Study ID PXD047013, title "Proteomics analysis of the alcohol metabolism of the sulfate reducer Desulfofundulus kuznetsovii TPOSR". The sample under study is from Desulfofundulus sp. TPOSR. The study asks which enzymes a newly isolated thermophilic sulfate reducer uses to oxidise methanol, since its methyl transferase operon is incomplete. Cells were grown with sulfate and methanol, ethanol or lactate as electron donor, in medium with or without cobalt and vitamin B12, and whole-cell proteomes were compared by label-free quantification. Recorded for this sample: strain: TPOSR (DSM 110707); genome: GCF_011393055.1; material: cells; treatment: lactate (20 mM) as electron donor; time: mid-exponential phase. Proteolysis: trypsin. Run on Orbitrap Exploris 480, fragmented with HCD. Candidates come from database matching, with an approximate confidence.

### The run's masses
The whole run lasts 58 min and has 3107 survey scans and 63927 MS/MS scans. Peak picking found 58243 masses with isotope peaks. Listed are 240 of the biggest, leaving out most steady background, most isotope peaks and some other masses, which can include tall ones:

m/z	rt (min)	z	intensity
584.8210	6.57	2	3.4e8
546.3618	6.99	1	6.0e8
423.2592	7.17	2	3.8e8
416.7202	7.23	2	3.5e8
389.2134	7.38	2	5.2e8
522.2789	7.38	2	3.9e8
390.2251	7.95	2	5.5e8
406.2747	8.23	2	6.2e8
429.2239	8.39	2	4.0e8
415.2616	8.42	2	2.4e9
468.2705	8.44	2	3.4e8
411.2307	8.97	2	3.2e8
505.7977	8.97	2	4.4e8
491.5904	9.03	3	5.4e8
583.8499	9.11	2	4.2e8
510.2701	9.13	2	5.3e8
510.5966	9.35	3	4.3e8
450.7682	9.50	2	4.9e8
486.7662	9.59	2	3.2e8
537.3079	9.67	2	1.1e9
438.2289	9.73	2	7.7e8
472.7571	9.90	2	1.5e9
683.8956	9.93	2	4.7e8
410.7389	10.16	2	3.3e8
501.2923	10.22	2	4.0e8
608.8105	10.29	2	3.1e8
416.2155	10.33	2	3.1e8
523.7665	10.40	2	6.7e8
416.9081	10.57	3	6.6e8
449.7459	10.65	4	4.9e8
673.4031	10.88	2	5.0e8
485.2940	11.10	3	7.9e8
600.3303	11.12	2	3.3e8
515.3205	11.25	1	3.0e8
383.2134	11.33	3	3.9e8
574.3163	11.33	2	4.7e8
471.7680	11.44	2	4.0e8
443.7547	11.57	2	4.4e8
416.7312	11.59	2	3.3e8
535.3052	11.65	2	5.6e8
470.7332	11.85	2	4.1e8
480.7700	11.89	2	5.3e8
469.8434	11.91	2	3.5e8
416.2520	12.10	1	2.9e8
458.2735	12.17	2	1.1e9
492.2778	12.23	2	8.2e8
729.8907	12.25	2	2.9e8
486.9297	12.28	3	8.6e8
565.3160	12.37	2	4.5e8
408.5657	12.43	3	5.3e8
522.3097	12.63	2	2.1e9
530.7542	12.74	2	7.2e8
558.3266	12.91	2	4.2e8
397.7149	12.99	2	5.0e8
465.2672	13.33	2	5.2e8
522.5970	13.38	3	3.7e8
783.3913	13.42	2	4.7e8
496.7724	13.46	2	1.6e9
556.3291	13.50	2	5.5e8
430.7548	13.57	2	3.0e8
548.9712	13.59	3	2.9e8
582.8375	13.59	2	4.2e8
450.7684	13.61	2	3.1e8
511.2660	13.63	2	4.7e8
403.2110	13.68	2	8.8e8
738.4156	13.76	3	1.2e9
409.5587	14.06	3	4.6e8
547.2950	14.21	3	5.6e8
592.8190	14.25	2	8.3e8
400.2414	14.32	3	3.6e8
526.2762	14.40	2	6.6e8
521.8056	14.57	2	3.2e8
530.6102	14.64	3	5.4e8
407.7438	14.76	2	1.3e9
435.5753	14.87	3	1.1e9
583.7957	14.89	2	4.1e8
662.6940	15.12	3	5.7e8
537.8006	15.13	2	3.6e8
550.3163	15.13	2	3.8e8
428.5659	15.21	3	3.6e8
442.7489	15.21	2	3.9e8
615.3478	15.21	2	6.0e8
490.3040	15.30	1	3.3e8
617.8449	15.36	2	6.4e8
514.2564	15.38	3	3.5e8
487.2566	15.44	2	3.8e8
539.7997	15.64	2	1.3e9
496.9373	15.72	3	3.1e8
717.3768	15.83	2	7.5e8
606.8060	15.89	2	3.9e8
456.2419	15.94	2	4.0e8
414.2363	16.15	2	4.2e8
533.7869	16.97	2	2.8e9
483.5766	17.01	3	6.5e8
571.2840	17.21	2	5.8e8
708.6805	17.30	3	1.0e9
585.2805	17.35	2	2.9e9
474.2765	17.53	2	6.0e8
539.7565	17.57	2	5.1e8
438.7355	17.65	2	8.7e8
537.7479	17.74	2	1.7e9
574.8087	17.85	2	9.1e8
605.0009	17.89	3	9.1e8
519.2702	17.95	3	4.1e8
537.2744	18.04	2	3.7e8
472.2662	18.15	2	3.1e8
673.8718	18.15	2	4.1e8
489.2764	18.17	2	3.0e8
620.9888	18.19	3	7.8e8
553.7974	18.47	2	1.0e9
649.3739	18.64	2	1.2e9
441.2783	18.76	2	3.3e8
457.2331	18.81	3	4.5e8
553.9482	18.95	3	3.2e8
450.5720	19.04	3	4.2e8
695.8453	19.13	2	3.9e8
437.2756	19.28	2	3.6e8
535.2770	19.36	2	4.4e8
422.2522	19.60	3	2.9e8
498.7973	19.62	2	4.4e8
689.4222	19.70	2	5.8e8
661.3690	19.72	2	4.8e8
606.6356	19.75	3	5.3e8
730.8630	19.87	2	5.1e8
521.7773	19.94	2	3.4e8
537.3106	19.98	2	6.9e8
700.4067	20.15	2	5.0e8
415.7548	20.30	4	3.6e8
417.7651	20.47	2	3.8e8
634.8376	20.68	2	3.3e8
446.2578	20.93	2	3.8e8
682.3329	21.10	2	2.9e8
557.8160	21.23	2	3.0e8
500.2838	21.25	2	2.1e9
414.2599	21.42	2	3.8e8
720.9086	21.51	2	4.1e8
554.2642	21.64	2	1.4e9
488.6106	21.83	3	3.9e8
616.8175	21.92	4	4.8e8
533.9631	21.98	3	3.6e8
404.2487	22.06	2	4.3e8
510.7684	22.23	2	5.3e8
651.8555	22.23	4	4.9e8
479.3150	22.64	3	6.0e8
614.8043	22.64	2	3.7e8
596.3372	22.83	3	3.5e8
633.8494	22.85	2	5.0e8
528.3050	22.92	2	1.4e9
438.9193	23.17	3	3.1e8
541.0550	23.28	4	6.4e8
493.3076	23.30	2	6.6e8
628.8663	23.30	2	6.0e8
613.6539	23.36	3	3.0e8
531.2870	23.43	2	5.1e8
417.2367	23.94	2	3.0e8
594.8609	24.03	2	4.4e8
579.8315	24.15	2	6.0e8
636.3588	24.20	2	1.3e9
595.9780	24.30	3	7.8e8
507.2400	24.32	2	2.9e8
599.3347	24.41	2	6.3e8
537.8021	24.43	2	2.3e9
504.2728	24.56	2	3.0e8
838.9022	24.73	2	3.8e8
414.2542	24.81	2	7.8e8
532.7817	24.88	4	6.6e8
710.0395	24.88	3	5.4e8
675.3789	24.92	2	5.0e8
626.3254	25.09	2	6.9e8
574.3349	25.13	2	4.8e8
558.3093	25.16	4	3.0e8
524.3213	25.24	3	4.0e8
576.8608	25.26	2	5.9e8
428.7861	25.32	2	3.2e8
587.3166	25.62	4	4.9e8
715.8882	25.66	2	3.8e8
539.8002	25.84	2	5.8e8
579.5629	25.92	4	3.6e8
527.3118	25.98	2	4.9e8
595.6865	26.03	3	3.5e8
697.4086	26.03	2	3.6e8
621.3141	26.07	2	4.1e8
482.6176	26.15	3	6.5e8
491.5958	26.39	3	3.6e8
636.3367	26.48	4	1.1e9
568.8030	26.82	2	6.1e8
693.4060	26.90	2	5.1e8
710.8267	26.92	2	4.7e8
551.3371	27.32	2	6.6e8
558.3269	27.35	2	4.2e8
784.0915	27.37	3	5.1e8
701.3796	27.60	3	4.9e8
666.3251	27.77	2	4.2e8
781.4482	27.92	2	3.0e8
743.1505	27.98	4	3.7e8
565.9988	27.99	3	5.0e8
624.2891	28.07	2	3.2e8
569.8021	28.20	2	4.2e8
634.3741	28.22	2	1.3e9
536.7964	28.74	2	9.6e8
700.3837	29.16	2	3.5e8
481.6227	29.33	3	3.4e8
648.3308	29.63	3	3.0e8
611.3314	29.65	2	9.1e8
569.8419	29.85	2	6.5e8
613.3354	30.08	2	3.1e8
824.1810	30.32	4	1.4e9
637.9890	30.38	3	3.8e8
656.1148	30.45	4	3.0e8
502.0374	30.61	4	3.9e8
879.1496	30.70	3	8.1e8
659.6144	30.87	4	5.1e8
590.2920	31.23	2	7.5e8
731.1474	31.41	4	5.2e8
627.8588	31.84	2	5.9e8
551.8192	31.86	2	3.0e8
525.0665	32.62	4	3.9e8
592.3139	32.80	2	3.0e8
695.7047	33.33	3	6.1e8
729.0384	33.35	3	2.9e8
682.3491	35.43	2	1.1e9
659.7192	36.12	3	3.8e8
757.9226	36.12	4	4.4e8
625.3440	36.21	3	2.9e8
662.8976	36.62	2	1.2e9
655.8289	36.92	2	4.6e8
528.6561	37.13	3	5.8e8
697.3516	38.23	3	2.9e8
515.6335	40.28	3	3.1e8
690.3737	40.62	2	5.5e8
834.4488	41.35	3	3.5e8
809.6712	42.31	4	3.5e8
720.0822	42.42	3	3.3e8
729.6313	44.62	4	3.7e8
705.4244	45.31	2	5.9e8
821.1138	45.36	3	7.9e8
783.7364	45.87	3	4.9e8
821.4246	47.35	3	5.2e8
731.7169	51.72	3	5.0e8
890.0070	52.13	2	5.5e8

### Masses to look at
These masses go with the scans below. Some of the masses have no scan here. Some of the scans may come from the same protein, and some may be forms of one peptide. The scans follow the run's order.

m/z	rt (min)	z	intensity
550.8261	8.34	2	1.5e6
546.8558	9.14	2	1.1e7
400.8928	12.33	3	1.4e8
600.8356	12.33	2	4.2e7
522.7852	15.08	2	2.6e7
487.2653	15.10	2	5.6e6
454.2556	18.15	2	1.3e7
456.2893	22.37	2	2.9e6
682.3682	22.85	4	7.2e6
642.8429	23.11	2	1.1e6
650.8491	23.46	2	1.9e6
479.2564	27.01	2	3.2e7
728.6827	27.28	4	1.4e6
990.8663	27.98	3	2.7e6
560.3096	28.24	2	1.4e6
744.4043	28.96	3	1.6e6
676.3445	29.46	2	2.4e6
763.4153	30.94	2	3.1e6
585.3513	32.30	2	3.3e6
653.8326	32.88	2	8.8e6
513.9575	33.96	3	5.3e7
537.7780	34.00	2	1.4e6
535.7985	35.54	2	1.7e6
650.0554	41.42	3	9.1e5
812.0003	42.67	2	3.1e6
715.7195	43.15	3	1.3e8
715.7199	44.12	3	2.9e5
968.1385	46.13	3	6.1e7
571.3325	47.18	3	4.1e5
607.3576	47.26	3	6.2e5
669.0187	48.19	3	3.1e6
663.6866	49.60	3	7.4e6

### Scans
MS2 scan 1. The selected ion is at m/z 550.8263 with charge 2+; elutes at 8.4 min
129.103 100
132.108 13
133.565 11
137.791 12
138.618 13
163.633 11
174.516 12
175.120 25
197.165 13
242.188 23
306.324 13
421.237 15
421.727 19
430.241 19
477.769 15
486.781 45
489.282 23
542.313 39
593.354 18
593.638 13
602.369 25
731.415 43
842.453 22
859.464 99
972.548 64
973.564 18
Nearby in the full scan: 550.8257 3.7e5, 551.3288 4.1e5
Assigned peaks: 175.120 is y1 +R; 489.282 is y4 +KGE; 602.369 is y5 +L; 731.415 is y6 +E; 859.464 is y7 +Q; 430.241 is y7 2+; 972.548 is y8 +L; 486.781 is y8 2+; 242.188 is b2 +KL; 842.453 is y7-NH3; 421.237 is y7-H2O 2+; 421.727 is y7-NH3 2+; 477.769 is y8-H2O 2+; 542.313 is p-NH3 2+
Top candidate: KLQELKGER (very strong)

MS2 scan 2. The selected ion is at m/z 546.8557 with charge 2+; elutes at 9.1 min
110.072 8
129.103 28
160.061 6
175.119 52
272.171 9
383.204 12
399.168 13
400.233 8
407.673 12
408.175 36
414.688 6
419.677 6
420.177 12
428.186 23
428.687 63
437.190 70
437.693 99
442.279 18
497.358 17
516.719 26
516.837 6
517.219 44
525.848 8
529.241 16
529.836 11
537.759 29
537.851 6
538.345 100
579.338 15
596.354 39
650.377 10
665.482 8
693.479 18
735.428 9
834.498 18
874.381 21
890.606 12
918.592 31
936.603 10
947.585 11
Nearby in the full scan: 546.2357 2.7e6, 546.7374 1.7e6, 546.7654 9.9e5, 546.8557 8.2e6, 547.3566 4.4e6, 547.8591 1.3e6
Assigned peaks: 175.119 is y1 +R; 400.233 is y3 +PQ; 596.354 is y5 +PV; 497.358 is b4; 693.479 is b6 +PV; 918.592 is b8 +PQ; 383.204 is y3-NH3; 735.428 is y6-NH3; 834.498 is y7-NH3; 947.585 is y8-NH3; 665.482 is a6; 537.851 is p-H2O 2+; 538.345 is p-NH3 2+
Top candidate: KLVRPVPQR (strong)

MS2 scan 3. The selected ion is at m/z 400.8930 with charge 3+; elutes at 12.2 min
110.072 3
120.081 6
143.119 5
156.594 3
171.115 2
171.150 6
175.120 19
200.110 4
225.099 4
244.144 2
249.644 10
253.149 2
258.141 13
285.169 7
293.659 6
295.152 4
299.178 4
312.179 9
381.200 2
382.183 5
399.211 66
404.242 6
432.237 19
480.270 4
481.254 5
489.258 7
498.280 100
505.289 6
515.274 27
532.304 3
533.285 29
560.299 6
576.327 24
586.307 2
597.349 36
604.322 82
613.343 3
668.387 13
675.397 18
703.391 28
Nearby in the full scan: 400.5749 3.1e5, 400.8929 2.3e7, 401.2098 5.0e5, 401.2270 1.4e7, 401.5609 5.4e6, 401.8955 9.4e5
Assigned peaks: 175.120 is y1 +R; 312.179 is y2 +H; 156.594 is y2 2+; 399.211 is y3 +S; 200.110 is y3 2+; 498.280 is y4 +V; 249.644 is y4 2+; 597.349 is y5 +V; 299.178 is y5 2+; 668.387 is y6 +A; 285.169 is b3 +RAG; 432.237 is b4 +F; 533.285 is b5 +T; 604.322 is b6 +A; 703.391 is b7 +V; 295.152 is y2-NH3; 381.200 is y3-H2O; 382.183 is y3-NH3; 480.270 is y4-H2O; 481.254 is y4-NH3; 515.274 is b5-H2O; 258.141 is b5-H2O 2+; 586.307 is b6-H2O; 293.659 is b6-H2O 2+; 404.242 is a4; 505.289 is a5; 576.327 is a6; 675.397 is a7; 143.119 is int(AV-CO); 171.115 is int(AV); 225.099 is int(SH); 110.072 is imm H; 120.081 is imm F
Top candidate: RAGFTAVVSHR (very strong)

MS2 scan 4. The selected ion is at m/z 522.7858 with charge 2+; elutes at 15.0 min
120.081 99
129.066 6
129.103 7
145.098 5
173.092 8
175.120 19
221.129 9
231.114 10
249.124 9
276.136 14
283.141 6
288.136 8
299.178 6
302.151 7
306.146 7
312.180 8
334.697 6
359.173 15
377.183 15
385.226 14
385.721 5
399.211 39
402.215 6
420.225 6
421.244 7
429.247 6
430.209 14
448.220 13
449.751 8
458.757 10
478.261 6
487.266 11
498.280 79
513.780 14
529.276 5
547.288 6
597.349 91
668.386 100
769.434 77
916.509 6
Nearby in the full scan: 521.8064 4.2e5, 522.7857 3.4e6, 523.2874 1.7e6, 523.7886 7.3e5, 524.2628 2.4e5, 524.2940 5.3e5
Compared with scan 3, the neutral mass is about 156.10 Da lighter. Recurring here: scan 3's y1, y2, y3, y4, y5, y5 2+ and y6. Shifted by that mass: that scan's b3 to 129.066 (b2 here), b4 to 276.136 (b3 here), b5 to 377.183 (b4 here), b6 to 448.220 (b5 here), b7 to 547.288 (b6 here).
Assigned peaks: 175.120 is y1 +R; 312.180 is y2 +H; 399.211 is y3 +S; 498.280 is y4 +V; 597.349 is y5 +V; 299.178 is y5 2+; 668.386 is y6 +A; 334.697 is y6 2+; 769.434 is y7 +T; 916.509 is y8 +F; 458.757 is y8 2+; 487.266 is y9 2+ +G; 129.066 is b2 +AG; 276.136 is b3 +F; 377.183 is b4 +T; 448.220 is b5 +A; 547.288 is b6 +V; 449.751 is y8-H2O 2+; 478.261 is y9-H2O 2+; 359.173 is b4-H2O; 430.209 is b5-H2O; 529.276 is b6-H2O; 420.225 is a5; 513.780 is p-H2O 2+; 145.098 is int(TA-CO); 173.092 is int(TA); 221.129 is int(FT-CO); 231.114 is int(FT-H2O); 249.124 is int(FT); 288.136 is int(GFT-H2O); 306.146 is int(GFT); 120.081 is imm F
Top candidate: AGFTAVVSHR (very strong)

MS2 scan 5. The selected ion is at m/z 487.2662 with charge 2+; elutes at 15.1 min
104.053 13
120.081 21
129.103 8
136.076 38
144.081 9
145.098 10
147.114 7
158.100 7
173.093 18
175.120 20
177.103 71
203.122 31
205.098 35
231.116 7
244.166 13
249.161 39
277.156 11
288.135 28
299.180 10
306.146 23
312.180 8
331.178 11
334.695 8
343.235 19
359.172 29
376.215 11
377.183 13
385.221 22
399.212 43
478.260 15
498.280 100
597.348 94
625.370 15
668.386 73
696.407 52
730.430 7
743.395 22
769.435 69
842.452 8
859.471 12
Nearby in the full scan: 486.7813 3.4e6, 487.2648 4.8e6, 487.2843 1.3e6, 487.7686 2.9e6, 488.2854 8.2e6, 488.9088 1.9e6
Relative to scan 4, the neutral mass is about 71.04 Da lighter. The two peak together, so the shorter may have broken off the longer in the ion source. The peaks in common include that scan's y2, y3, y4, y5, y5 2+, y6, y6 2+ and y7. Shifted by that mass: scan 4's b3 to 205.098 (b2 here), b4 to 306.146 (b3 here), b5 to 377.183 (b4 here).
Assigned peaks: 175.120 is y1 +R; 312.180 is y2 +H; 399.212 is y3 +S; 498.280 is y4 +V; 597.348 is y5 +V; 299.180 is y5 2+; 668.386 is y6 +A; 334.695 is y6 2+; 769.435 is y7 +T; 385.221 is y7 2+; 205.098 is b2 +GF; 306.146 is b3 +T; 377.183 is b4 +A; 376.215 is y7-H2O 2+; 288.135 is b3-H2O; 359.172 is b4-H2O; 177.103 is a2; 478.260 is p-H2O 2+; 145.098 is int(TA-CO); 173.093 is int(TA); 120.081 is imm F
Top candidate: GFTAVVSHR (very strong)

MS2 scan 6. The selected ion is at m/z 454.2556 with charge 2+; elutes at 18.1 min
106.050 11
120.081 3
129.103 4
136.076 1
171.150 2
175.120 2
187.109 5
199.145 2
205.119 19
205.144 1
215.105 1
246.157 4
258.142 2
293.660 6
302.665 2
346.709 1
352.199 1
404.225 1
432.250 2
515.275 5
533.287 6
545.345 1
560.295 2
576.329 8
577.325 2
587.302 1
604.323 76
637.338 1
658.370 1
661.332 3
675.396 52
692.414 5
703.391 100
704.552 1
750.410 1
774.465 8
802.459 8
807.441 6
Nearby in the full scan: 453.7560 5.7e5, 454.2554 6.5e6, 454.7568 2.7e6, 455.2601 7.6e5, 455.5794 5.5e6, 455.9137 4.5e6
Relative to scan 3, the neutral mass is about 293.16 Da lighter. The peaks in common include that scan's b5, b6 and b7. Moved by the same mass: scan 3's y3 to 106.050 (y1 here), y4 to 205.119 (y2 here).
Assigned peaks: 106.050 is y1 +S; 205.119 is y2 +V; 533.287 is b5; 604.323 is b6 +A; 302.665 is b6 2+; 703.391 is b7 +V; 352.199 is b7 2+; 802.459 is b8 +V; 187.109 is y2-H2O; 515.275 is b5-H2O; 258.142 is b5-H2O 2+; 293.660 is b6-H2O 2+; 576.329 is a6; 675.396 is a7; 774.465 is a8; 171.150 is int(VV-CO); 199.145 is int(VV); 120.081 is imm F
Top candidate: RAGFTAVVS (very strong)

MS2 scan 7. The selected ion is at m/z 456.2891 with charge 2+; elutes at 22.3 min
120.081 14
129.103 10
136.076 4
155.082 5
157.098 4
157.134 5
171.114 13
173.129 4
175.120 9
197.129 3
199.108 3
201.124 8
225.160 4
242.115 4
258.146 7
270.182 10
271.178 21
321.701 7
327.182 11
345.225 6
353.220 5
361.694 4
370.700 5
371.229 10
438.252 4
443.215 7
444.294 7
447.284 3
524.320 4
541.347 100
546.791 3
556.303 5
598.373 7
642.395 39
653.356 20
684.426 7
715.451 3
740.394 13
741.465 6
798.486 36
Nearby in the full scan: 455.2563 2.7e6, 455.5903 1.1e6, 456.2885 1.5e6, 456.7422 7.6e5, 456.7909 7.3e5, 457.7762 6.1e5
Assigned peaks: 175.120 is y1 +R; 345.225 is y3 +LG; 444.294 is y4 +V; 541.347 is y5 +P; 271.178 is y5 2+; 642.395 is y6 +T; 321.701 is y6 2+; 741.465 is y7 +V; 798.486 is y8 +G; 171.114 is b2 +LG; 270.182 is b3 +V; 371.229 is b4 +T; 524.320 is y5-NH3; 353.220 is b4-H2O; 447.284 is p-H2O 2+; 129.103 is int(GV-CO); 157.098 is int(GV); 173.129 is int(VT-CO); 197.129 is int(PV); 199.108 is int(TP); 201.124 is int(VT); 258.146 is int(GVT)
Top candidate: LGVTPVLGR (very strong)

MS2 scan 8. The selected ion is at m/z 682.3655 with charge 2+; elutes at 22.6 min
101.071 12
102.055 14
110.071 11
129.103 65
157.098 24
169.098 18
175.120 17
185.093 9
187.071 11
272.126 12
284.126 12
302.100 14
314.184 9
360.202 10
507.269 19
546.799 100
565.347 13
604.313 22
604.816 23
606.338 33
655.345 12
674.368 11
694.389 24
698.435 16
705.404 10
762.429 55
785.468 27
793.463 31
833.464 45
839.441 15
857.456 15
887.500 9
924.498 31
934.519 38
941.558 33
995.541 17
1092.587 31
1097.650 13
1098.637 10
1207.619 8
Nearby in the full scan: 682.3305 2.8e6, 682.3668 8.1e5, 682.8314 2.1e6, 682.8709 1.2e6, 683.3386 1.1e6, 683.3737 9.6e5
Assigned peaks: 175.120 is y1 +R; 565.347 is y4 +KVY; 694.389 is y5 +E; 793.463 is y6 +V; 924.498 is y7 +M; 995.541 is y8 +A; 1092.587 is y9 +P; 546.799 is y9 2+; 1207.619 is y10 +D; 604.313 is y10 2+; 157.098 is b2 +GV; 272.126 is b3 +D; 129.103 is a2; 169.098 is int(PA); 284.126 is int(DPA); 102.055 is imm E; 604.816 is y10 2+ M+1
Top candidate: GVDPAMVEKVYR (strong)
Probably co-isolated: DGEQTAGVVFANR (2+), giving 302.100 is b3; 360.202 is y3; 507.269 is y4; 606.338 is y5; 705.404 is y6; 762.429 is y7; 833.464 is y8; 934.519 is y9

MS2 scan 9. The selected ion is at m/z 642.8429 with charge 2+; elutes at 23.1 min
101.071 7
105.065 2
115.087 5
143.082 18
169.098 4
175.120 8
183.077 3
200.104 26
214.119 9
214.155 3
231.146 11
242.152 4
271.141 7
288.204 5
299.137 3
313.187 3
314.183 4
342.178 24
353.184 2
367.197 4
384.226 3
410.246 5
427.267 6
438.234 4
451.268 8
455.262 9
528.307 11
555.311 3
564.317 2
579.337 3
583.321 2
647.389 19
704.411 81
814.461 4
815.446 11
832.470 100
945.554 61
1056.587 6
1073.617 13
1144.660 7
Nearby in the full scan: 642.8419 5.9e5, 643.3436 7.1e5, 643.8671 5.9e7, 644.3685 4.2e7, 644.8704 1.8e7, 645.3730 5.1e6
Assigned peaks: none
Top candidate: none found

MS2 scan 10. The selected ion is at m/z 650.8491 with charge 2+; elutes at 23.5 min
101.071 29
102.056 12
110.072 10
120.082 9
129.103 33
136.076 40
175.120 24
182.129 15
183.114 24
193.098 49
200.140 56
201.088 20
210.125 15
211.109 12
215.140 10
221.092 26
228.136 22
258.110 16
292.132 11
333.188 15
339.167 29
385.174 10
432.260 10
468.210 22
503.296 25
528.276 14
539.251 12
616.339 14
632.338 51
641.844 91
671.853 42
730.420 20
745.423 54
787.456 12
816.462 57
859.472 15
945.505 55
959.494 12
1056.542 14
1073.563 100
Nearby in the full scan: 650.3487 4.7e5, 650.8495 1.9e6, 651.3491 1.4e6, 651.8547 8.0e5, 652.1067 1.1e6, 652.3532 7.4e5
Assigned peaks: 175.120 is y1 +R; 333.188 is y3 +AS; 432.260 is y4 +V; 503.296 is y5 +A; 632.338 is y6 +E; 745.423 is y7 +L; 816.462 is y8 +A; 945.505 is y9 +E; 1073.563 is y10 +Q; 228.136 is b2 +QV; 1056.542 is y10-NH3; 528.276 is y10-H2O 2+; 210.125 is b2-H2O; 211.109 is b2-NH3; 339.167 is b3-NH3; 468.210 is b4-NH3; 539.251 is b5-NH3; 101.071 is a1; 200.140 is a2; 641.844 is p-H2O 2+; 201.088 is int(EA); 258.110 is int(QE); 102.056 is imm E
Top candidate: QVQEALEAVASR (very strong)

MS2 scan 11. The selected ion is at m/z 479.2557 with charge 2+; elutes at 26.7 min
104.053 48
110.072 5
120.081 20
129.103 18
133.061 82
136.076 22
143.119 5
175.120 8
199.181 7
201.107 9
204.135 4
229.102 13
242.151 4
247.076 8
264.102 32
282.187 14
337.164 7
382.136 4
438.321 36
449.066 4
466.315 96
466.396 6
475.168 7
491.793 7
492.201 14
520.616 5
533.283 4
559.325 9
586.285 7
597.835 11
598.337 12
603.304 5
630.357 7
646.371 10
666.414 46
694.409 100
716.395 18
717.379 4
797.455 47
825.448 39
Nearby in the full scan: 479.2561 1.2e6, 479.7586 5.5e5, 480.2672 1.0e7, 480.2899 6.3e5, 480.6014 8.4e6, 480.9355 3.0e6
Assigned peaks: 133.061 is y1 +N; 264.102 is y2 +M; 492.201 is y4 +PM; 466.315 is b4; 282.187 is b5 2+ +P; 694.409 is b6 +M; 825.448 is b7 +M; 247.076 is y2-NH3; 475.168 is y4-NH3; 438.321 is a4; 666.414 is a6; 797.455 is a7; 201.107 is int(PM-CO); 229.102 is int(PM); 104.053 is imm M
Top candidate: RLPVPMMN (strong)

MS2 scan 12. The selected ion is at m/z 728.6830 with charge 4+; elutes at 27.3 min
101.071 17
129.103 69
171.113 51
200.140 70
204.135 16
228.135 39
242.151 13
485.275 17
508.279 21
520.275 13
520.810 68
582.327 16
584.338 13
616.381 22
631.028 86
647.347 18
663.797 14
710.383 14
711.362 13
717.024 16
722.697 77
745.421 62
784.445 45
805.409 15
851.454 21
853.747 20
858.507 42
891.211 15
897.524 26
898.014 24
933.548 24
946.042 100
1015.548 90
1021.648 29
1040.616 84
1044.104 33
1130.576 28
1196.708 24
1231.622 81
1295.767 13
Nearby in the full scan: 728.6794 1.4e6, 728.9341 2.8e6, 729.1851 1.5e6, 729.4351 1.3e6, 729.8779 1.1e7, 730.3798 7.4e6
Assigned peaks: 204.135 is y2 +GK; 1040.616 is y10; 520.810 is y10 2+; 1196.708 is y12 +GV; 1295.767 is y13 +V; 897.524 is y18 2+; 946.042 is y19 2+ +P; 631.028 is y19 3+; 1044.104 is y21 2+ +PV; 933.548 is y29 3+; 171.113 is b2 +IG; 242.151 is b3 +A; 485.275 is b6 +GSV; 584.338 is b7 +V; 1021.648 is b11; 858.507 is b18 2+; 129.103 is y1-H2O; 101.071 is imm Q
Top candidate: IGAGSVVLKPVPPNSTVVGVPGKVVIQDGK (strong)

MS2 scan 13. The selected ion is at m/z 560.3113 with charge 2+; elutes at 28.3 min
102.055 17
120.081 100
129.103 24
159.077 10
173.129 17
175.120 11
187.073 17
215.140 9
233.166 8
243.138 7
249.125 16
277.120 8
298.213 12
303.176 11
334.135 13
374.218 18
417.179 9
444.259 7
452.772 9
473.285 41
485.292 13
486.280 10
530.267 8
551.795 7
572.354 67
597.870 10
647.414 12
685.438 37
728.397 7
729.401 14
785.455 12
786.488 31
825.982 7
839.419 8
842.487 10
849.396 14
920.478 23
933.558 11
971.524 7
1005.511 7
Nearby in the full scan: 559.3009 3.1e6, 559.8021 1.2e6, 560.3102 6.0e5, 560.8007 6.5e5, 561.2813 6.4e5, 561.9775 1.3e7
Assigned peaks: 175.120 is y1 +R; 303.176 is y3 +GA; 374.218 is y4 +A; 473.285 is y5 +V; 572.354 is y6 +V; 685.438 is y7 +L; 786.488 is y8 +T; 933.558 is y9 +F; 187.073 is b2 +GE; 417.179 is b4-H2O; 530.267 is b5-H2O; 728.397 is b7-H2O; 159.077 is a2; 551.795 is p-NH3 2+; 215.140 is int(TL); 249.125 is int(FT); 277.120 is int(EF); 102.055 is imm E; 120.081 is imm F
Top candidate: GEFTLVVAGAR (strong)

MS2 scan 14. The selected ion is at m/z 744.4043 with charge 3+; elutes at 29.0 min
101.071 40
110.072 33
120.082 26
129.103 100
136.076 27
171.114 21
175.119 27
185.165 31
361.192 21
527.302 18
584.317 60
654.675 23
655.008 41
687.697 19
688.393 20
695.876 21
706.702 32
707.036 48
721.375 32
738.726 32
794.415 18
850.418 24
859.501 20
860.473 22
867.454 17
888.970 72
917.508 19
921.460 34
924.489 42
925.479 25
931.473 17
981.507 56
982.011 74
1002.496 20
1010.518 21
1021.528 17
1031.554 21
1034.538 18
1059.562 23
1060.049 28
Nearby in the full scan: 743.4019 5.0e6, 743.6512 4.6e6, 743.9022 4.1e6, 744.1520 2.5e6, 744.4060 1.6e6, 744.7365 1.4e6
Assigned peaks: 175.119 is y1 +R; 527.302 is y5; 584.317 is y6 +G; 721.375 is y7 +H; 361.192 is y7 2+; 850.418 is y8 +E; 921.460 is y9 +A; 1034.538 is y10 +L; 695.876 is y13 2+ +KDL; 888.970 is y17 2+; 924.489 is y18 2+ +A; 981.507 is y19 2+ +N; 654.675 is y19 3+; 687.697 is y20 3+ +V; 1059.562 is y21 2+ +G; 706.702 is y21 3+; 171.114 is b2 +IG; 738.726 is p-NH3 3+; 110.072 is imm H; 655.008 is y19 3+ M+1; 707.036 is y21 3+ M+1; 982.011 is y19 2+ M+1
Top candidate: IGVNAGSLEKDLLAEHGGPTPR (very strong)

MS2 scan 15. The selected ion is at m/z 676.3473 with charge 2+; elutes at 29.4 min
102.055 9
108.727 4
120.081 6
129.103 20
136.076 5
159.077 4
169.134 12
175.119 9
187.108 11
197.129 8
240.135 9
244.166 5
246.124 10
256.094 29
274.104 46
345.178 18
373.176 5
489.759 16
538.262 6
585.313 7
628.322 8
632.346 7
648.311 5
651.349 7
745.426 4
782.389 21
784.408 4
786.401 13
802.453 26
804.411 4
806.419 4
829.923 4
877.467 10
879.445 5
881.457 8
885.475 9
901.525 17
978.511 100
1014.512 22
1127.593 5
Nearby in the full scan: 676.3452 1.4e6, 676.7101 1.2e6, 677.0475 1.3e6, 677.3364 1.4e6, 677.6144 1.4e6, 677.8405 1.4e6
Assigned peaks: 175.119 is y1 +R; 538.262 is y4 +EAY; 651.349 is y5 +L; 782.389 is y6 +M; 881.457 is y7 +V; 978.511 is y8 +P; 489.759 is y8 2+; 159.077 is b2 +AS; 274.104 is b3 +N[Deamidated]; 373.176 is b4 +V; 256.094 is b3-H2O; 345.178 is a4; 169.134 is int(VP-CO); 197.129 is int(VP); 102.055 is imm E; 136.076 is imm Y
Top candidate: ASN[Deamidated]VPVMLEAYR isolated at M+1 (strong)

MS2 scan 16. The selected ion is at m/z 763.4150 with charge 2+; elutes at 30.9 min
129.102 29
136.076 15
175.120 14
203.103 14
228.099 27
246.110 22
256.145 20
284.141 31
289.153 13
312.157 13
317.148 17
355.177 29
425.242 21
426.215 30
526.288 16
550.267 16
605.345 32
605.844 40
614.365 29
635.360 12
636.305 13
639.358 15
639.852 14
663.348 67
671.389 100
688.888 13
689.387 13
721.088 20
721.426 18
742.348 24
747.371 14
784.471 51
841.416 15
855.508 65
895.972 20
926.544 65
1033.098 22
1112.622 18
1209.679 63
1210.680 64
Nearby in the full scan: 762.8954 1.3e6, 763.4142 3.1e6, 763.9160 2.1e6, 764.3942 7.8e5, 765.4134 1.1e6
Assigned peaks: 175.120 is y1 +R; 614.365 is y6; 671.389 is y7 +G; 784.471 is y8 +I; 855.508 is y9 +A; 926.544 is y10 +A; 1112.622 is y11 +W; 1209.679 is y12 +P; 605.345 is y12 2+; 246.110 is b3 +STG; 317.148 is b4 +A; 742.348 is b8; 228.099 is b3-H2O; 289.153 is a4; 256.145 is int(PW-CO); 284.141 is int(PW); 355.177 is int(APW); 426.215 is int(APWA); 605.844 is y12 2+ M+1; 1210.680 is y12 M+1
Top candidate: STGAPWAAIGPVTAAR (very strong)

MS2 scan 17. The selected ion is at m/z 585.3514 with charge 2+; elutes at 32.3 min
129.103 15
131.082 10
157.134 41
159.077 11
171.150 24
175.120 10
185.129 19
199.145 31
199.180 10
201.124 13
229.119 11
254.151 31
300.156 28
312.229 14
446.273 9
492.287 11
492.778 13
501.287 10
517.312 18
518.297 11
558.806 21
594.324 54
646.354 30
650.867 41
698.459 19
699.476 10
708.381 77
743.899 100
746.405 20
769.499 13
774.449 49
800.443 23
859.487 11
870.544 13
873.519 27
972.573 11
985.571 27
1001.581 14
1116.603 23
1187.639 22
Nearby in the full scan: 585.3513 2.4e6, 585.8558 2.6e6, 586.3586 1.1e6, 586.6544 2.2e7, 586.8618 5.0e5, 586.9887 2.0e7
Assigned peaks: 175.120 is y1 +R; 698.459 is y6; 769.499 is y7 +A; 870.544 is y8 +T; 985.571 is y9 +D; 185.129 is b2 +AL; 300.156 is b3 +D; 157.134 is a2
Top candidate: ALDTALPLSLR (very strong)

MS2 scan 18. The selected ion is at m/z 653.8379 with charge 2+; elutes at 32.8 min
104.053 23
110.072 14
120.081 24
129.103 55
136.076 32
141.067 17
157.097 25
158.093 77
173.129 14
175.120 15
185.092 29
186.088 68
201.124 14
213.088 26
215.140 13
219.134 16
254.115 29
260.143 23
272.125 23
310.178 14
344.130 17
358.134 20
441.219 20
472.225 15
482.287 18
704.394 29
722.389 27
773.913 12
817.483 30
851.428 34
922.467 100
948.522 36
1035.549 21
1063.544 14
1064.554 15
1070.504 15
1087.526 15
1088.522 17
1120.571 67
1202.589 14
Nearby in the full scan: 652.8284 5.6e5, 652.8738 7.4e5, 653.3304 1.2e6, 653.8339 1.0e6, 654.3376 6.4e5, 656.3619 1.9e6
Assigned peaks: 175.120 is y1 +R; 722.389 is y6; 851.428 is y7 +E; 922.467 is y8 +A; 1035.549 is y9 +I; 185.092 is b2 +SP; 272.125 is b3 +S; 158.093 is y1-NH3; 254.115 is b3-H2O; 157.097 is a2; 120.081 is imm F
Top candidate: SPSIAETLDFAR (very strong)

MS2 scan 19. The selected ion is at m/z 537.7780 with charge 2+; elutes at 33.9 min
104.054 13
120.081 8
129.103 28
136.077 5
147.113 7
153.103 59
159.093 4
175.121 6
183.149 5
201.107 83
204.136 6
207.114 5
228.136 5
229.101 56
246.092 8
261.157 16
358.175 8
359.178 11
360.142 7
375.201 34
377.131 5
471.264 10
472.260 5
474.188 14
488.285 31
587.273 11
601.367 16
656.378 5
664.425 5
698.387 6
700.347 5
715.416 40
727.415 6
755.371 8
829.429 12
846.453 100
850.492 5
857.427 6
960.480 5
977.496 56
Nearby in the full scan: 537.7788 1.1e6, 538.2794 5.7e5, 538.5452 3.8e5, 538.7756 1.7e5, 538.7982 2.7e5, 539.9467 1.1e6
Assigned peaks: 147.113 is y1 +K; 204.136 is y2 +G; 261.157 is y3 +G; 375.201 is y4 +N; 488.285 is y5 +L; 601.367 is y6 +I; 715.416 is y7 +N; 846.453 is y8 +M; 977.496 is y9 +M; 229.101 is b2 +PM; 360.142 is b3 +M; 474.188 is b4 +N; 587.273 is b5 +I; 700.347 is b6 +L; 129.103 is y1-H2O; 358.175 is y4-NH3; 471.264 is y5-NH3; 698.387 is y7-NH3; 829.429 is y8-NH3; 960.480 is y9-NH3; 201.107 is a2; 228.136 is int(NI); 246.092 is int(MN); 359.178 is int(MNI); 377.131 is int(MMN); 472.260 is int(MNIL); 104.054 is imm M
Top candidate: PMMNILNGGK (very strong)

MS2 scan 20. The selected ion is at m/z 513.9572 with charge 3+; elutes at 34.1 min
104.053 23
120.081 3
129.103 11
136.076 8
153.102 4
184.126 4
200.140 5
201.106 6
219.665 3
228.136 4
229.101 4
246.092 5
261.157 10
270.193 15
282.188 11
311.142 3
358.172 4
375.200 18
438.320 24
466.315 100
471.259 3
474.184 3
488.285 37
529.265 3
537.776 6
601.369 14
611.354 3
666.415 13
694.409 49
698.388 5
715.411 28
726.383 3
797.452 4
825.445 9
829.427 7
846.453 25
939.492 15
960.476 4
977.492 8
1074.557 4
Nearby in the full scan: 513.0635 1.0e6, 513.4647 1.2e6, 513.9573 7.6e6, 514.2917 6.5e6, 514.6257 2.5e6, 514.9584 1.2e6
Relative to scan 19, this peptide measures about 465.31 Da heavier. The peaks in common include that scan's y3, y4, y5, y6, y7, y8 and y9. Moved by the same mass: scan 19's b2 to 694.409 (b6 here), b3 to 825.445 (b7 here), b4 to 939.492 (b8 here).
Assigned peaks: 261.157 is y3 +GGK; 375.200 is y4 +N; 488.285 is y5 +L; 601.369 is y6 +I; 715.411 is y7 +N; 846.453 is y8 +M; 977.492 is y9 +M; 1074.557 is y10 +P; 537.776 is y10 2+; 270.193 is b2 +RL; 184.126 is b3 2+ +P; 466.315 is b4 +V; 282.188 is b5 2+ +P; 694.409 is b6 +M; 825.445 is b7 +M; 939.492 is b8 +N; 129.103 is y1-H2O; 358.172 is y4-NH3; 471.259 is y5-NH3; 698.388 is y7-NH3; 829.427 is y8-NH3; 960.476 is y9-NH3; 529.265 is y10-NH3 2+; 438.320 is a4; 666.415 is a6; 797.452 is a7; 200.140 is int(NI-CO); 201.106 is int(PM-CO); 228.136 is int(NI); 229.101 is int(PM); 246.092 is int(MN); 474.184 is int(PMMN); 104.053 is imm M
Top candidate: RLPVPMMNILNGGK (very strong)

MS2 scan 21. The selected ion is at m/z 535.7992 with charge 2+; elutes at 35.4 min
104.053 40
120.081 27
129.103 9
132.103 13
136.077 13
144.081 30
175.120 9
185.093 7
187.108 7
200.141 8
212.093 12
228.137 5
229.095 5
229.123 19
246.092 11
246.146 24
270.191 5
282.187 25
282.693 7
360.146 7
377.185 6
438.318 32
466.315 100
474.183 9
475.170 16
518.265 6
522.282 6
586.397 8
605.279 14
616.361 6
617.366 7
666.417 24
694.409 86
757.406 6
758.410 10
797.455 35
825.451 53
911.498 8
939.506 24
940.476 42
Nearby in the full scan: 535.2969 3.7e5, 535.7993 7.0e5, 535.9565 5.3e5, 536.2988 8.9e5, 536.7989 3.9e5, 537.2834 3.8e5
Against scan 11, the neutral mass is about 113.09 Da heavier. The peaks in common include that scan's b4, b5 2+, b6 and b7. Moved by the same mass: scan 11's y1 to 246.146 (y2 here), y2 to 377.185 (y3 here), y4 to 605.279 (y5 here).
Assigned peaks: 132.103 is y1 +I; 246.146 is y2 +N; 377.185 is y3 +M; 605.279 is y5 +PM; 270.191 is b2 +RL; 466.315 is b4 +PV; 282.187 is b5 2+ +P; 694.409 is b6 +M; 825.451 is b7 +M; 939.506 is b8 +N; 228.137 is y2-H2O; 438.318 is a4; 666.417 is a6; 797.455 is a7; 911.498 is a8; 246.092 is int(MN); 474.183 is int(PMMN); 104.053 is imm M
Top candidate: RLPVPMMNI (very strong)

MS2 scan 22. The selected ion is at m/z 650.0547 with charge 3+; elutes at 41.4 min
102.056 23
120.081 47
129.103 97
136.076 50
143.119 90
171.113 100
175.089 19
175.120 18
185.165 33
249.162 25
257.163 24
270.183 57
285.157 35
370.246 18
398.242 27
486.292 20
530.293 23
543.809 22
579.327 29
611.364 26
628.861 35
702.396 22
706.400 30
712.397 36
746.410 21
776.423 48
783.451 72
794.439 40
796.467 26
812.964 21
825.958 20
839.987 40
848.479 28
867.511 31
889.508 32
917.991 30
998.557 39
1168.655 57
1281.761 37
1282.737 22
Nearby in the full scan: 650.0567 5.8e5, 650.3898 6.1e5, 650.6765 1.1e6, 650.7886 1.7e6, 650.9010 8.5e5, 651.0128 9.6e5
Assigned peaks: 796.467 is y7; 867.511 is y8 +A; 998.557 is y9 +M; 1168.655 is y11 +GL; 783.451 is y16 2+; 839.987 is y17 2+ +L; 889.508 is y18 2+ +V; 171.113 is b2 +AV; 270.183 is b3 +V; 129.103 is y1-H2O; 746.410 is y15-NH3 2+; 143.119 is a2; 285.157 is int(LGGG); 102.056 is imm E
Top candidate: AVVLGGGIIGLMAAEALHKK (strong)

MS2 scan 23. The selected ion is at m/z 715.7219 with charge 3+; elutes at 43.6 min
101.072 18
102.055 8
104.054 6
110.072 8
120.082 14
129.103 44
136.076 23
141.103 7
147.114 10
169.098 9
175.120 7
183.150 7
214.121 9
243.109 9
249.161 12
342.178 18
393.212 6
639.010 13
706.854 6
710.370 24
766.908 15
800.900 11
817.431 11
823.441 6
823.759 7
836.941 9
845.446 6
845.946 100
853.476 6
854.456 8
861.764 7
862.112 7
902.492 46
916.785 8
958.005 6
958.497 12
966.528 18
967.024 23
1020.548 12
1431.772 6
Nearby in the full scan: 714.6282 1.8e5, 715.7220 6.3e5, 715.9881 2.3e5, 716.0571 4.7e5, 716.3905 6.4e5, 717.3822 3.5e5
Assigned peaks: 175.120 is y1 +R; 710.370 is y12 2+; 766.908 is y13 2+ +L; 817.431 is y14 2+ +T; 845.946 is y15 2+ +G; 902.492 is y16 2+ +I; 966.528 is y17 2+ +Q; 214.121 is b2 +VN; 342.178 is b3 +Q; 836.941 is y15-H2O 2+; 958.005 is y17-NH3 2+; 243.109 is int(NQ); 101.072 is imm Q; 102.055 is imm E; 104.054 is imm M; 967.024 is y17 2+ M+1
Top candidate: VNQIGTLTETLEAID[Methyl]MARR (very weak) or VNQIGTLTETLE[Methyl]AIDMARR (very weak) or VNQIGTLTETLEAIDMAR[Methyl]R (very weak)
Same sequence; the site is what is uncertain.

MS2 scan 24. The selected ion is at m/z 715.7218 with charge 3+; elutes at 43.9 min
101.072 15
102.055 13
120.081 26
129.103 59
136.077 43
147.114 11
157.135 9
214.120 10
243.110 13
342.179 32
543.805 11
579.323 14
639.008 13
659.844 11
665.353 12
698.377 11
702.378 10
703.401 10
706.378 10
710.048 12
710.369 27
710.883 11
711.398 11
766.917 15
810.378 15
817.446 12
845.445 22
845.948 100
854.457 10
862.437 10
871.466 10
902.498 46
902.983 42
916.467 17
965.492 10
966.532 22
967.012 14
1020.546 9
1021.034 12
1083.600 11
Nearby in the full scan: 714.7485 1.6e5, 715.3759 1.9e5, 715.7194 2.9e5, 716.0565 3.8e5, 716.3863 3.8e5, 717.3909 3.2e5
Assigned peaks: 659.844 is y11 2+; 710.369 is y12 2+ +T; 766.917 is y13 2+ +L; 817.446 is y14 2+ +T; 845.948 is y15 2+ +G; 902.498 is y16 2+ +I; 966.532 is y17 2+ +Q; 214.120 is b2 +VN; 342.179 is b3 +Q; 710.048 is p-NH3 3+; 101.072 is imm Q; 102.055 is imm E
Top candidate: VNQIGTLTETLEAID[Methyl]MARR (very weak) or VNQIGTLTE[Methyl]TLEAIDMARR (very weak) or VNQIGTLTETLE[Methyl]AIDMARR (very weak) or VNQIGTLTETLEAIDMAR[Methyl]R (very weak)
Same sequence; the site is what is uncertain.

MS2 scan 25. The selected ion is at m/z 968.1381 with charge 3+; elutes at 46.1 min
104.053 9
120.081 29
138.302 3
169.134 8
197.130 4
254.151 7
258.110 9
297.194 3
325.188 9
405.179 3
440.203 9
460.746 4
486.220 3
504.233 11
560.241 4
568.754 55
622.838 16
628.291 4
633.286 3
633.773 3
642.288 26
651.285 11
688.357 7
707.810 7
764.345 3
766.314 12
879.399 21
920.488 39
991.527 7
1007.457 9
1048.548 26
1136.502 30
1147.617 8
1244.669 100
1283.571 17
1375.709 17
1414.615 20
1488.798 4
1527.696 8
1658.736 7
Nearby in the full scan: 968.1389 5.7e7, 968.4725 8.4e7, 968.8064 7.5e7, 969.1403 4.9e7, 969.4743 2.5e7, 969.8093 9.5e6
Assigned peaks: 920.488 is y8; 460.746 is y8 2+; 991.527 is y9 +A; 1048.548 is y10 +G; 1147.617 is y11 +V; 1244.669 is y12 +P; 622.838 is y12 2+; 1375.709 is y13 +M; 688.357 is y13 2+; 1488.798 is y14 +I; 651.285 is b6; 766.314 is b7 +D; 879.399 is b8 +I; 440.203 is b8 2+; 1007.457 is b9 +Q; 504.233 is b9 2+; 1136.502 is b10 +E; 568.754 is b10 2+; 1283.571 is b11 +F; 642.288 is b11 2+; 1414.615 is b12 +M; 707.810 is b12 2+; 1527.696 is b13 +I; 764.345 is b13 2+; 1658.736 is b14 +M; 560.241 is b10-NH3 2+; 633.773 is b11-NH3 2+; 169.134 is int(PV-CO); 197.130 is int(PV); 254.151 is int(PVG); 258.110 is int(QE); 325.188 is int(PVGA); 405.179 is int(QEF); 486.220 is int(DIQE); 633.286 is int(P[Oxidation]SFAE[Methyl]A); 104.053 is imm M; 120.081 is imm F
Top candidate: HADNNVDIQEFMIMPVGAP[Oxidation]SFAE[Methyl]ALR (weak)

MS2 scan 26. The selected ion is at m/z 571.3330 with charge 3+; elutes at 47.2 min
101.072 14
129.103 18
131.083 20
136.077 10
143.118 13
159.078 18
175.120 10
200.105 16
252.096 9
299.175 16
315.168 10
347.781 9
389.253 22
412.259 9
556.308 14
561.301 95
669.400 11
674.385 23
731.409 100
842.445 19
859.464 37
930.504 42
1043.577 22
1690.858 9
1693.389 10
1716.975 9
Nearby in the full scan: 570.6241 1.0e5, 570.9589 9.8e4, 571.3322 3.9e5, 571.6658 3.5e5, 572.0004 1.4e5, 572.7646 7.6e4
Assigned peaks: 175.120 is y1 +R; 389.253 is y3 +TI; 561.301 is y5 +GD; 674.385 is y6 +I; 731.409 is y7 +G; 859.464 is y8 +Q; 930.504 is y9 +A; 1043.577 is y10 +L; 159.078 is b2 +SA; 315.168 is b4 +VG; 556.308 is b7 +IGA; 669.400 is b8 +L; 842.445 is y8-NH3; 131.083 is a2; 200.105 is int(AQ); 299.175 is int(QGI); 101.072 is imm Q
Top candidate: SAVGIGALLAQGIGDTIR (very strong)

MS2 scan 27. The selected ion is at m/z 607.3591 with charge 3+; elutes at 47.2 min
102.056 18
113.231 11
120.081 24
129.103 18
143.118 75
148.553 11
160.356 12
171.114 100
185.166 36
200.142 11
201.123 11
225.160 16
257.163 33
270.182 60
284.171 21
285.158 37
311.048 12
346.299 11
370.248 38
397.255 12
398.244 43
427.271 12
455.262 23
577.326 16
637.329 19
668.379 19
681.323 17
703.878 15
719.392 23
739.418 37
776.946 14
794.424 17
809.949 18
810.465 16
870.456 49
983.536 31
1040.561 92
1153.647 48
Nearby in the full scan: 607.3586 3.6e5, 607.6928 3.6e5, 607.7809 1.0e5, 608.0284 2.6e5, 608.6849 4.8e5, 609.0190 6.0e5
Compared with scan 22, this peptide measures about 128.09 Da lighter. Shared peaks include scan 22's b2 and b3. Moved by the same mass, divided by the ion's charge: scan 22's y7 to 668.379 (y6 here), y8 to 739.418 (y7 here), y9 to 870.456 (y8 here), y11 to 1040.561 (y10 here), y16 2+ to 719.392 (y15 2+ here).
Assigned peaks: 284.171 is y2 +HK; 397.255 is y3 +L; 668.379 is y6 +AEA; 739.418 is y7 +A; 870.456 is y8 +M; 983.536 is y9 +L; 1040.561 is y10 +G; 1153.647 is y11 +I; 577.326 is y11 2+; 719.392 is y15 2+; 171.114 is b2 +AV; 270.182 is b3 +V; 129.103 is y1-H2O; 143.118 is a2; 285.158 is int(LGGG); 102.056 is imm E
Top candidate: AVVLGGGIIGLMAAEALHK (very strong)

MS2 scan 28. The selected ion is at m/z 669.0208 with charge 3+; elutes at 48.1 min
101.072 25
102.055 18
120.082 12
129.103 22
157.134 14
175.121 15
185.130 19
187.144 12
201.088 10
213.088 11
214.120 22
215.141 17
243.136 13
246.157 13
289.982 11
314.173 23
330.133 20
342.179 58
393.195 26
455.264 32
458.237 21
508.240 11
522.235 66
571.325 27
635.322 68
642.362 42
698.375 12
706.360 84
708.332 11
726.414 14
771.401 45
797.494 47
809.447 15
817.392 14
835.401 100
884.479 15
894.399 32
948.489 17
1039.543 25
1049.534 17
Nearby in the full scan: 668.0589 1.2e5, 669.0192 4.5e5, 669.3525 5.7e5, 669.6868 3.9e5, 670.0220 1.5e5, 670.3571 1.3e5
Assigned peaks: none
Top candidate: no peptide assigned

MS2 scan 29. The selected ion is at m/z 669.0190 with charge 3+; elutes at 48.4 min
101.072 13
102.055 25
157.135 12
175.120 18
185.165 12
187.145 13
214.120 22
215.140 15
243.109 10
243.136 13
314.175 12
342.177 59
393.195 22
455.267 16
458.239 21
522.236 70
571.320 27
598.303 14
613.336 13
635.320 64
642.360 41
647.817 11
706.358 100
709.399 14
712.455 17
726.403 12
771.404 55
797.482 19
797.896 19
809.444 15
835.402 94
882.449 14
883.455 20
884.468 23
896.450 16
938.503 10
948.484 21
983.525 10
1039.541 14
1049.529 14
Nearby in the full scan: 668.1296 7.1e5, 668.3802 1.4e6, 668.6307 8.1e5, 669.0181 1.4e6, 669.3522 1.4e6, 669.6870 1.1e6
Assigned peaks: none
Top candidate: no peptide assigned

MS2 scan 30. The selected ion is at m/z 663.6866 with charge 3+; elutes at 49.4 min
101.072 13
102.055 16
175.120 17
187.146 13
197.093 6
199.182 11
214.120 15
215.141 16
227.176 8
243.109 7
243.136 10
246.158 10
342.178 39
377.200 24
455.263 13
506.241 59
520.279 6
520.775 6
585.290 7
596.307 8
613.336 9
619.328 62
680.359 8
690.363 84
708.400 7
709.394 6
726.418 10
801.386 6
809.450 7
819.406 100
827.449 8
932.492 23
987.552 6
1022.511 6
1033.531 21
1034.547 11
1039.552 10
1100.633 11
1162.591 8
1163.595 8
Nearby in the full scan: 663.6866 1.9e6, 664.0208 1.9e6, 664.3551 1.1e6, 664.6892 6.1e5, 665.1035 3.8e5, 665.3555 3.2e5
Assigned peaks: none
Top candidate: none found

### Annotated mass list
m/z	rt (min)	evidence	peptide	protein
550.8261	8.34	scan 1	KLQELKGER	rsmI
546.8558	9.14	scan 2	KLVRPVPQR	Predicted Zn-dependent peptidase (A0A1M6B6A6)
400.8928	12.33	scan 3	RAGFTAVVSHR	eno
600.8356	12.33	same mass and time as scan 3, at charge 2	RAGFTAVVSHR	eno
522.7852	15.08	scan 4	AGFTAVVSHR	eno
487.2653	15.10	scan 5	GFTAVVSHR	eno
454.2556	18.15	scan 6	RAGFTAVVS	eno
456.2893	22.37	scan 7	LGVTPVLGR	Pyridine nucleotide-disulphide oxidoreductase (A0A1M6JL04)
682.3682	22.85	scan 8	GVDPAMVEKVYR	Prephenate dehydratase (A0A1M6BC41)
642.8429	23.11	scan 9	no label	-
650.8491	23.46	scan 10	QVQEALEAVASR	Prephenate dehydratase (A0A1M6BC41)
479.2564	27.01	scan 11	RLPVPMMN	eno
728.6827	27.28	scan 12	IGAGSVVLKPVPPNSTVVGVPGKVVIQDGK	Serine acetyltransferase (A0A1M6G3C2)
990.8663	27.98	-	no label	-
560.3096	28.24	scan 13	GEFTLVVAGAR	rsmI
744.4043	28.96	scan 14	IGVNAGSLEKDLLAEHGGPTPR	ispG
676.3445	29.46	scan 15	ASN[Deamidated]VPVMLEAYR isolated at M+1	ispG
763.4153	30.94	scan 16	STGAPWAAIGPVTAAR	Prephenate dehydratase (A0A1M6BC41)
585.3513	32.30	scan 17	ALDTALPLSLR	ABC-2 type transport system permease protein (A0A1M6HZP4)
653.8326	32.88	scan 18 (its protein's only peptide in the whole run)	SPSIAETLDFAR	MoxR-like ATPase (A0A1M6L803) (rests on one peptide)
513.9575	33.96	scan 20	RLPVPMMNILNGGK	eno
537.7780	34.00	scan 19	PMMNILNGGK	eno
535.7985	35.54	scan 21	RLPVPMMNI	eno
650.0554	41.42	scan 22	AVVLGGGIIGLMAAEALHKK	Pyridine nucleotide-disulphide oxidoreductase (A0A1M6JL04)
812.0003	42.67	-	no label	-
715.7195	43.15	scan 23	VNQIGTLTETLEAID[Methyl]MARR (only a guess)	eno, if the peptide is right
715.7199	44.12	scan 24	VNQIGTLTETLEAID[Methyl]MARR (only a guess)	eno, if the peptide is right
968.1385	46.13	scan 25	HADNNVDIQEFMIMPVGAP[Oxidation]SFAE[Methyl]ALR (only a guess)	eno, if the peptide is right
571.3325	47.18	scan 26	SAVGIGALLAQGIGDTIR	ispG
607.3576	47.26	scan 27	AVVLGGGIIGLMAAEALHK	Pyridine nucleotide-disulphide oxidoreductase (A0A1M6JL04)
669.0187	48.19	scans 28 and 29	no label	-
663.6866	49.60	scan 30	no label	-

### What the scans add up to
- Scans 1 and 13: 2 peptides of Ribosomal RNA small subunit methyltransferase I (rsmI, A0A1M6HV64, Desulfofundulus thermosubterraneus). These scans cover residues 148-156 and 216-226 of its 287 residues.
- Scans 3, 4, 5, 6, 11, 19, 20 and 21: 8 peptides of Enolase (eno, A0A1M6C4K1, Desulfofundulus thermosubterraneus). These scans cover residues 142-155 and 355-365 of its 433 residues. Scans 23, 24 and 25 may belong here too.
- Scans 7, 22 and 27: 3 peptides of Pyridine nucleotide-disulphide oxidoreductase (SAMN02745219_02637, A0A1M6JL04, Desulfofundulus thermosubterraneus). These scans cover residues 71-79 and 149-168 of its 435 residues.
- Scans 8, 10 and 16: 3 peptides of Prephenate dehydratase (SAMN02745219_00385, A0A1M6BC41, Desulfofundulus thermosubterraneus). These scans cover residues 146-161, 254-265 and 382-393 of its 421 residues.
- Scans 14, 15 and 26: 3 peptides of 4-hydroxy-3-methylbut-2-en-1-yl diphosphate synthase (flavodoxin) (ispG, A0A1M6B485, Desulfofundulus thermosubterraneus). These scans cover residues 128-149, 176-187 and 214-231 of its 353 residues.